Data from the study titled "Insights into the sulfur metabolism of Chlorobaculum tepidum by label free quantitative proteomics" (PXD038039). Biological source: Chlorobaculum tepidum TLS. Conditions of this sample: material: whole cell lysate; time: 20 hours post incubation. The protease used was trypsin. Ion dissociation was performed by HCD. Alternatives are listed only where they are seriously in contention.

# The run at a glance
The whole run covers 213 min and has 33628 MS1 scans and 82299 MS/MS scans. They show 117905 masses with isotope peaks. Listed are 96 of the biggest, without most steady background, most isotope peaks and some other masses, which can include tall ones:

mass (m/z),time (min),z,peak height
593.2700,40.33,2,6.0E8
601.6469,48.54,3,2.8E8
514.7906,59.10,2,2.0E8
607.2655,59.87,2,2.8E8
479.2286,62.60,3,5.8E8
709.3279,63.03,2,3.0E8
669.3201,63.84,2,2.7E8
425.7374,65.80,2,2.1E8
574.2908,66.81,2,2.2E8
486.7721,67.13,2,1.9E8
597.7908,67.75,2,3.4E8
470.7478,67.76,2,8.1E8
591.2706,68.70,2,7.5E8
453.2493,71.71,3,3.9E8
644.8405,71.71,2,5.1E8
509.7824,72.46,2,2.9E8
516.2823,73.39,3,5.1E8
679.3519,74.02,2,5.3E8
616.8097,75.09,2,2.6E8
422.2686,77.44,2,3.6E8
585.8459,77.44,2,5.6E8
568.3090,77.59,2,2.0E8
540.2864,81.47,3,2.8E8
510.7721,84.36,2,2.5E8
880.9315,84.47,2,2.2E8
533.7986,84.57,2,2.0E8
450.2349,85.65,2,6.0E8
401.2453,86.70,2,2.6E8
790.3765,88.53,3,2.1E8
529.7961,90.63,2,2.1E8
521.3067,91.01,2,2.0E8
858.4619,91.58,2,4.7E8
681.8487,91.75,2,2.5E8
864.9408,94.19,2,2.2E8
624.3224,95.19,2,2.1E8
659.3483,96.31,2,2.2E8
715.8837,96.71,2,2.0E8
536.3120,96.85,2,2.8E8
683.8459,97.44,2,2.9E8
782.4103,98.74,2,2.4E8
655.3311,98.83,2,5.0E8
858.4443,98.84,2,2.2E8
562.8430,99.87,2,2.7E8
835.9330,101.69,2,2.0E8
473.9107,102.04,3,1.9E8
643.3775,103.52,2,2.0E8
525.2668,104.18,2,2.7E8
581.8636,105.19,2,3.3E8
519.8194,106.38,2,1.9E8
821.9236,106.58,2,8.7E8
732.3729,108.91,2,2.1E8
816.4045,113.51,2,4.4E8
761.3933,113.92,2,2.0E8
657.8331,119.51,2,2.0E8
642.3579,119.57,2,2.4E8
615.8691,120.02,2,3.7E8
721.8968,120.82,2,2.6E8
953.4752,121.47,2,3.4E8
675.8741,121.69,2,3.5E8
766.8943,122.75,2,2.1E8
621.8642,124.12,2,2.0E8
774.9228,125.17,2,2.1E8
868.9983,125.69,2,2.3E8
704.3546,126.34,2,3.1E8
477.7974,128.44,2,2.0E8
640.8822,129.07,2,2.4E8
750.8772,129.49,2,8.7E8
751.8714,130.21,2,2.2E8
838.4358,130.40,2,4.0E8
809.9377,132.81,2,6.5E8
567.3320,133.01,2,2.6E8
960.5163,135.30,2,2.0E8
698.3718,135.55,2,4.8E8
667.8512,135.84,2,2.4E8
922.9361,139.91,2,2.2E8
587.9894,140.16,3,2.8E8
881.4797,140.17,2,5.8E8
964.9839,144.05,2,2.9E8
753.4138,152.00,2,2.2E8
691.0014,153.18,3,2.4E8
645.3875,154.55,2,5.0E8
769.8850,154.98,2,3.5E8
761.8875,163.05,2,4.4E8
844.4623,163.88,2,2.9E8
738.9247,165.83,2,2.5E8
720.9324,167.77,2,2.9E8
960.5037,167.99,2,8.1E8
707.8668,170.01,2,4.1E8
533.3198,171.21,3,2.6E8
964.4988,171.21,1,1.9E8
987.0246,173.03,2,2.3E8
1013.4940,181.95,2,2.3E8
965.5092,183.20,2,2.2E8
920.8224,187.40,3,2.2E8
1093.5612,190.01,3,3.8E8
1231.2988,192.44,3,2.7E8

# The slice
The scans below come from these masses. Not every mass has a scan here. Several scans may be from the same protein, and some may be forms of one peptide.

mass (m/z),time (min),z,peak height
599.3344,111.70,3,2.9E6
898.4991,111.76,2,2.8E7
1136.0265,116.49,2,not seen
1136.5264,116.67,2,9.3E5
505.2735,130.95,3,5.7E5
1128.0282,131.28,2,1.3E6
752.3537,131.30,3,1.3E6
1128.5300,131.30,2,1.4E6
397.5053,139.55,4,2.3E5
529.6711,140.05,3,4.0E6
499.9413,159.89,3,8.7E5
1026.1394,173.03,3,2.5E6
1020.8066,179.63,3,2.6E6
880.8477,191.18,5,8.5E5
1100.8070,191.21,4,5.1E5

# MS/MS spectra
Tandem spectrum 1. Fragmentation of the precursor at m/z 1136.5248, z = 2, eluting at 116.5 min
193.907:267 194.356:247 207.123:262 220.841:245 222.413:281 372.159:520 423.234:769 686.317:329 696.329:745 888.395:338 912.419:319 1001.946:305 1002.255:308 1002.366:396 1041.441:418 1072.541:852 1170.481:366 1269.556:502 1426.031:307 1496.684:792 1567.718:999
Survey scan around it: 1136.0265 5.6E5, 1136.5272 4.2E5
Explained peaks: 372.159 is b3-H2O | 423.234 is y3 | 686.317 is b6-H2O | 696.329 is y6 | 1041.441 is y9 | 1170.481 is y10 | 1269.556 is y11 | 1496.684 is y13 | 1567.718 is y14
First choice: EIM[Oxidation]TNVALNVEETDSADTFR picked at isotope +1
Certainty: strong, 90%
Protein: Large ribosomal subunit assembly factor BipA (typA, Q8KCJ5)

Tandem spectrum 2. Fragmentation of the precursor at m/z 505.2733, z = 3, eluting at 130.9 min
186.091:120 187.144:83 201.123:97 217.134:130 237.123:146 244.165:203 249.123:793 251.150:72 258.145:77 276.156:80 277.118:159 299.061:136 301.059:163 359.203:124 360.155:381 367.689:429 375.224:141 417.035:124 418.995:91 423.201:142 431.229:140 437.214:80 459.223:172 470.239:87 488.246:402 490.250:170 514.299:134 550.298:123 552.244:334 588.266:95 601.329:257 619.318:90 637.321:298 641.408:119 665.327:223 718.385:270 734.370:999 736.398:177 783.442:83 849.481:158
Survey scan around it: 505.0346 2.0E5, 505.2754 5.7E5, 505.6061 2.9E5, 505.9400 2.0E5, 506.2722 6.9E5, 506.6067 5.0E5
Explained peaks: 359.203 is y3-CH4SO | 423.201 is y3 | 437.214 is b4 | 488.246 is y4-CH4SO | 550.298 is b5 | 552.244 is y4 | 601.329 is y5-CH4SO | 619.318 is b6-H2O | 665.327 is y5 | 718.385 is b7-H2O | 736.398 is b7 | 849.481 is b8
First choice: GELHLSVLIETM[Oxidation]R
Certainty: very strong, 99%
Protein: Large ribosomal subunit assembly factor BipA (typA, Q8KCJ5)

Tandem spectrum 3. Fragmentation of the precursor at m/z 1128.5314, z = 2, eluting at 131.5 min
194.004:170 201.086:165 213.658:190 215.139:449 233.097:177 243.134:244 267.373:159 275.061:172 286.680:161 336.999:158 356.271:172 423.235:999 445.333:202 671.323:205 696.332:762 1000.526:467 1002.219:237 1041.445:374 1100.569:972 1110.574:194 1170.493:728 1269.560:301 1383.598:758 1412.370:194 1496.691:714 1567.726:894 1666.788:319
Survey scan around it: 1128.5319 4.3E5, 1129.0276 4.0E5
Explained peaks: 215.139 is a2 | 233.097 is int(MT) | 243.134 is b2 | 423.235 is y3 | 696.332 is y6 | 1041.445 is y9 | 1170.493 is y10 | 1269.560 is y11 | 1383.598 is y12 | 1496.691 is y13 | 1567.726 is y14 | 1666.788 is y15
First choice: EIMTNVALNVEETDSADTFR picked at isotope +1
Certainty: very strong, 98%
Protein: Large ribosomal subunit assembly factor BipA (typA, Q8KCJ5)

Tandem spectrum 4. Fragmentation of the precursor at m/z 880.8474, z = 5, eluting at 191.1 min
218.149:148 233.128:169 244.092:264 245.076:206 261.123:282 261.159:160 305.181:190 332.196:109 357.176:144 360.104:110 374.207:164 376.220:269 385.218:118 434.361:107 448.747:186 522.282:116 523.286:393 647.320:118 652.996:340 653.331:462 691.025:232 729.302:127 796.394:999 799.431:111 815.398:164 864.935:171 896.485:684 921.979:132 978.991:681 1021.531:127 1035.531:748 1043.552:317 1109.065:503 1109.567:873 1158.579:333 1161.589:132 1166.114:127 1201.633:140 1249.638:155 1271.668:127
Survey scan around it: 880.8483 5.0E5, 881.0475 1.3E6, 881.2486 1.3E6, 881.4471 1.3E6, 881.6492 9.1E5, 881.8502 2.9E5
Explained peaks: 218.149 is y2 | 233.128 is b4-NH3²⁺ | 244.092 is int(DQ) | 245.076 is int(DE) | 261.123 is int(PY) | 261.159 is int(LF) | 305.181 is y3 | 332.196 is int(FIA) | 357.176 is int(DQL) | 360.104 is int(DED) | 374.207 is int(PYI) | 376.220 is y4 | 385.218 is b3 | 448.747 is y8²⁺ | 522.282 is y9²⁺ | 523.286 is y5 | 652.996 is b17³⁺ | 653.331 is b17³⁺ isotope | 796.394 is b7 | 799.431 is y7 | 815.398 is b14²⁺ | 864.935 is b15²⁺ | 896.485 is y8 | 978.991 is b17²⁺ | 1035.531 is b18²⁺ | 1043.552 is y9 | 1109.065 is b19²⁺ | 1109.567 is b19²⁺ isotope | 1158.579 is y10 | 1271.668 is y11
First choice: IDRPQADPEKVHDQVLDLFIALGADEDQLDFPYIFASAK
Certainty: strong, 90%
Protein: Large ribosomal subunit assembly factor BipA (typA, Q8KCJ5)

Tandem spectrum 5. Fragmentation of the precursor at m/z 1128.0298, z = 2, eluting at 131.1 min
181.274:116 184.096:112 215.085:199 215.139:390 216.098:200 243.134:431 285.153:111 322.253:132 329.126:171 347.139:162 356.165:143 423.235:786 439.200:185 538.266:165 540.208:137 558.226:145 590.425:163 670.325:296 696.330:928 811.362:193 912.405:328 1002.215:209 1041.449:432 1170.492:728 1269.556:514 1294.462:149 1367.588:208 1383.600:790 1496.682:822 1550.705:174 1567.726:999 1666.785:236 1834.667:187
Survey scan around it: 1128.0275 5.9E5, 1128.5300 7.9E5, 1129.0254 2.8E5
Explained peaks: 215.139 is a2 | 216.098 is int(TN) | 243.134 is b2 | 285.153 is int(NVA) | 329.126 is int(MTN-H2O) | 347.139 is int(MTN) | 356.165 is b3-H2O | 423.235 is y3 | 538.266 is y4 | 670.325 is b6-H2O | 696.330 is y6 | 811.362 is y7 | 912.405 is y8 | 1041.449 is y9 | 1170.492 is y10 | 1269.556 is y11 | 1383.600 is y12 | 1496.682 is y13 | 1550.705 is y14-NH3 | 1567.726 is y14 | 1666.785 is y15
First choice: EIMTNVALNVEETDSADTFR
Certainty: very strong, 99%
Protein: Large ribosomal subunit assembly factor BipA (typA, Q8KCJ5)

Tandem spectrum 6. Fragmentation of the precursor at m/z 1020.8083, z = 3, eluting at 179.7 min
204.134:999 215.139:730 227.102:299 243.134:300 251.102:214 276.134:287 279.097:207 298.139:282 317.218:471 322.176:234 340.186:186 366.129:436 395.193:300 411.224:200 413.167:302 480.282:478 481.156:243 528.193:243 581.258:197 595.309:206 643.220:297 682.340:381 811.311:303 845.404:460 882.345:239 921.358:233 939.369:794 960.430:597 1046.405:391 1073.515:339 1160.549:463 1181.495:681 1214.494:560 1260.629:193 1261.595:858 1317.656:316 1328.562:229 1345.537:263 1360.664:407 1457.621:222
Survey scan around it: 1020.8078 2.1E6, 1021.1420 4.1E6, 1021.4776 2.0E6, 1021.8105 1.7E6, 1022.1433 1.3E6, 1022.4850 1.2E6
Explained peaks: 204.134 is y2 | 215.139 is a2 | 227.102 is int(PE) | 243.134 is b2 | 251.102 is int(YS) | 276.134 is int(FQ) | 279.097 is int(DY) | 298.139 is int(APE) | 317.218 is y3 | 322.176 is b3-H2O | 340.186 is b3 | 366.129 is int(DYS) | 395.193 is int(PAPE) | 411.224 is b4 | 413.167 is int(PEAD) | 480.282 is y4 | 481.156 is int(DYSD) | 528.193 is int(PEADD) | 581.258 is int(PAPEAD) | 595.309 is y5 | 643.220 is int(PEADDD) | 682.340 is y6 | 845.404 is y7 | 960.430 is y8 | 1073.515 is y9 | 1160.549 is y10 | 1181.495 is b12 | 1261.595 is y11 | 1328.562 is b13 | 1360.664 is y12
First choice: EIPAPEADDDAGFQMLVTSLDYSDYIGK
Certainty: very strong, 99%
Protein: Large ribosomal subunit assembly factor BipA (typA, Q8KCJ5)

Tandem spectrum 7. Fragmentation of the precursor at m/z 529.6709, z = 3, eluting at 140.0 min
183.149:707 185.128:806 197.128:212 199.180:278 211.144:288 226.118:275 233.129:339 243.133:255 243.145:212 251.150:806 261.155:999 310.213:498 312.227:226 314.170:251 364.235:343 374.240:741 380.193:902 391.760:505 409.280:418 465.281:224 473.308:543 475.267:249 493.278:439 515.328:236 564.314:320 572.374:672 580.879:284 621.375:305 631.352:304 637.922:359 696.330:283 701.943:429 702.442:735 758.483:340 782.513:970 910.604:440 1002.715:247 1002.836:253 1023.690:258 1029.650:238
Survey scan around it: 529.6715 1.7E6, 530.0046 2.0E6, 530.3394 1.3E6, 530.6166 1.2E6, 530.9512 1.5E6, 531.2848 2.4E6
Explained peaks: 183.149 is int(PI-CO) | 185.128 is b2 | 211.144 is int(PI) | 243.133 is int(LE) | 243.145 is y2-H2O | 251.150 is int(LH) | 261.155 is y2 | 310.213 is int(PIV) | 312.227 is int(IVV) | 314.170 is b3 | 364.235 is int(LHL) | 374.240 is y3 | 380.193 is int(ELH) | 391.760 is y7²⁺ | 409.280 is int(PIVV) | 473.308 is y4 | 493.278 is int(LELH) | 564.314 is b5 | 572.374 is y5 | 580.879 is y10²⁺ | 701.943 is y12²⁺ | 758.483 is y13²⁺ | 782.513 is y7 | 910.604 is y8 | 1023.690 is y9
First choice: ALELHLKPIVVINK
Certainty: very strong, 99%
Protein: Large ribosomal subunit assembly factor BipA (typA, Q8KCJ5)

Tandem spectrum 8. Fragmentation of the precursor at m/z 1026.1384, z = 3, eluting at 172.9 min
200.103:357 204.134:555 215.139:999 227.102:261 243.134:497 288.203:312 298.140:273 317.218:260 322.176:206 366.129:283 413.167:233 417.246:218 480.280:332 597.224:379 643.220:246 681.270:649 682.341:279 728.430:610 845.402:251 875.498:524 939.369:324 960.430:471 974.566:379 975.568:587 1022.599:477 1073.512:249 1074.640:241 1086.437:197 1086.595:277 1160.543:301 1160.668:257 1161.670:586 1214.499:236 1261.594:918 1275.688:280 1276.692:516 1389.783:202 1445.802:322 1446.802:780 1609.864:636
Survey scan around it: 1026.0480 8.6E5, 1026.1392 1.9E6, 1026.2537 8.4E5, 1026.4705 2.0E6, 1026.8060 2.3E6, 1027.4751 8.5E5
Relative to scan 6, this peptide measures about 15.99 Da heavier. Recurring here: scan 6's y3, y4, y6, y7, y8, y9, y10 and y11.
Explained peaks: 204.134 is y2 | 215.139 is a2 | 243.134 is b2 | 298.140 is int(APE) | 317.218 is y3 | 322.176 is b3-H2O | 366.129 is int(DYS) | 413.167 is int(PEAD) | 480.280 is y4 | 643.220 is int(PEADDD) | 682.341 is y6 | 845.402 is y7 | 960.430 is y8 | 1073.512 is y9 | 1160.543 is y10 | 1261.594 is y11
First choice: EIPAPEADDDAGFQM[Oxidation]LVTSLDYSDYIGK
Certainty: strong, 90%
Protein: Large ribosomal subunit assembly factor BipA (typA, Q8KCJ5)

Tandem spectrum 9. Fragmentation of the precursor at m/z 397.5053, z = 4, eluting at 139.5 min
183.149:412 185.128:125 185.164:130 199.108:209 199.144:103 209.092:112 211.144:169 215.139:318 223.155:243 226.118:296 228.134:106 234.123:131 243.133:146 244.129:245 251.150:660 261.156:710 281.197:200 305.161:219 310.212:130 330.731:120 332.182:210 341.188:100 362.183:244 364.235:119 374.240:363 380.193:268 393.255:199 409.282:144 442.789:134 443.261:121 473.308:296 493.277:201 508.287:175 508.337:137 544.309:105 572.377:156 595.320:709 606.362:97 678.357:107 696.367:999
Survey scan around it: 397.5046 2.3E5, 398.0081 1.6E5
The same neutral mass as scan 7, in a different charge state. Recurring here: scan 7's b2, y2, y3, y4 and y5.
Explained peaks: 185.128 is b2 | 244.129 is y2-NH3 | 261.156 is y2 | 310.212 is int(PIV) | 362.183 is int(ELH-H2O) | 364.235 is int(LHL) | 374.240 is y3 | 380.193 is int(ELH) | 409.282 is int(PIVV) | 443.261 is b8-NH3²⁺ | 473.308 is y4 | 493.277 is int(LELH) | 572.377 is y5
First choice: ALELHLKPIVVINK
Certainty: strong, 90%
Protein: Large ribosomal subunit assembly factor BipA (typA, Q8KCJ5)

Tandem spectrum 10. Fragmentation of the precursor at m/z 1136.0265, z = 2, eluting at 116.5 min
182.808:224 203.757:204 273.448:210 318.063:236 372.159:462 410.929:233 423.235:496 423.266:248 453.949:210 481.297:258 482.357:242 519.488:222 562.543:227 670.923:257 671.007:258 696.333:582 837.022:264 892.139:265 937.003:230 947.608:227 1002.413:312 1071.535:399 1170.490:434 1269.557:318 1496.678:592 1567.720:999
Against scan 5, the neutral mass is about 15.99 Da heavier. Shared peaks include that scan's y3, y6, y10, y11, y13 and y14.
Explained peaks: 372.159 is b3-H2O | 423.235 is y3 | 696.333 is y6 | 1170.490 is y10 | 1269.557 is y11 | 1496.678 is y13 | 1567.720 is y14
First choice: EIM[Oxidation]TNVALNVEETDSADTFR
Certainty: strong, 90%
Protein: Large ribosomal subunit assembly factor BipA (typA, Q8KCJ5)

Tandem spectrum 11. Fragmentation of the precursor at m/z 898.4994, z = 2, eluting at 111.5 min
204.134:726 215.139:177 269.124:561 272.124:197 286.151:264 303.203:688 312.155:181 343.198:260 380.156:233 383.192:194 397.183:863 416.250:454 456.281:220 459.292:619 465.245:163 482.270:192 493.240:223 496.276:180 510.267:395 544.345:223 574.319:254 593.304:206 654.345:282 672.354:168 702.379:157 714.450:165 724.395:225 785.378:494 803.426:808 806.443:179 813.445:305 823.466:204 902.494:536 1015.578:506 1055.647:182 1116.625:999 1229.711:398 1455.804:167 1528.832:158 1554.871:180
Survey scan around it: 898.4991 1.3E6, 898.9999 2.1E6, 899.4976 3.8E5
Explained peaks: 204.134 is y2 | 215.139 is int(LT) | 269.124 is int(PGN) | 272.124 is int(DGV) | 303.203 is y3 | 343.198 is int(QLT) | 397.183 is int(PGNQ) | 456.281 is int(QLTL) | 459.292 is y5 | 510.267 is int(PGNQL) | 574.319 is y6 | 702.379 is y7 | 803.426 is y8 | 813.445 is y16²⁺ | 902.494 is y9 | 1015.578 is y10 | 1116.625 is y11 | 1229.711 is y12 | 1528.832 is y15
First choice: VAPGNQLTLVTQDGVVGK
Certainty: very strong, 99%
Protein: Large ribosomal subunit assembly factor BipA (typA, Q8KCJ5)

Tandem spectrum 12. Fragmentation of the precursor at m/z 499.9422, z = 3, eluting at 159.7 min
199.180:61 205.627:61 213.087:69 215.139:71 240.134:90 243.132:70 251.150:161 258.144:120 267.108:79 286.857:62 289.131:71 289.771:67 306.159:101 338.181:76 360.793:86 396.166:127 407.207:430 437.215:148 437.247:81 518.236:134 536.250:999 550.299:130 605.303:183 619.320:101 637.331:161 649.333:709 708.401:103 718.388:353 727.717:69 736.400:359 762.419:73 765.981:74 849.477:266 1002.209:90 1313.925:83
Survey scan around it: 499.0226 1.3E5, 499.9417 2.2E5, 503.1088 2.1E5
Against scan 2, this peptide measures about 15.99 Da lighter. Recurring here: that scan's b4, b5, b7 and b8. Shifted by that mass: that scan's y3 to 407.207, y4 to 536.250, y5 to 649.333.
Explained peaks: 215.139 is int(EL-CO) | 243.132 is int(EL) | 251.150 is int(LH) | 289.131 is y2-NH3 | 306.159 is y2 | 338.181 is int(HLS) | 407.207 is y3 | 437.215 is b4 | 518.236 is y4-H2O | 536.250 is y4 | 550.299 is b5 | 619.320 is b6-H2O | 637.331 is b6 | 649.333 is y5 | 708.401 is a7 | 718.388 is b7-H2O | 736.400 is b7 | 762.419 is y6 | 849.477 is b8
First choice: GELHLSVLIETMR
Certainty: very strong, 99%
Protein: Large ribosomal subunit assembly factor BipA (typA, Q8KCJ5)

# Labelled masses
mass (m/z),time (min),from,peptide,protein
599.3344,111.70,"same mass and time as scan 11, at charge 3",VAPGNQLTLVTQDGVVGK,typA
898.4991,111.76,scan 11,VAPGNQLTLVTQDGVVGK,typA
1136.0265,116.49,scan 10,EIM[Oxidation]TNVALNVEETDSADTFR,typA
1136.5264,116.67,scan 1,EIM[Oxidation]TNVALNVEETDSADTFR picked at isotope +1,typA
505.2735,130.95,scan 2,GELHLSVLIETM[Oxidation]R,typA
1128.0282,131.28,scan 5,EIMTNVALNVEETDSADTFR,typA
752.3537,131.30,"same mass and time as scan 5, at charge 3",EIMTNVALNVEETDSADTFR,typA
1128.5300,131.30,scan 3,EIMTNVALNVEETDSADTFR picked at isotope +1,typA
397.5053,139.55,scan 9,ALELHLKPIVVINK,typA
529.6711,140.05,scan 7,ALELHLKPIVVINK,typA
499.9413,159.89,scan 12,GELHLSVLIETMR,typA
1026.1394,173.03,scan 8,EIPAPEADDDAGFQM[Oxidation]LVTSLDYSDYIGK,typA
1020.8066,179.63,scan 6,EIPAPEADDDAGFQMLVTSLDYSDYIGK,typA
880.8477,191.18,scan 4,IDRPQADPEKVHDQVLDLFIALGADEDQLDFPYIFASAK,typA
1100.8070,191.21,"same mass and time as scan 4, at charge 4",IDRPQADPEKVHDQVLDLFIALGADEDQLDFPYIFASAK,typA

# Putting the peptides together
- Scans 1, 2, 3, 4, 5, 6, 7, 8, 9, 10, 11 and 12: 6 peptides of Large ribosomal subunit assembly factor BipA (typA, Q8KCJ5). These scans cover residues 118-170, 195-222, 233-250, 340-359 and 364-376 of its 609 residues.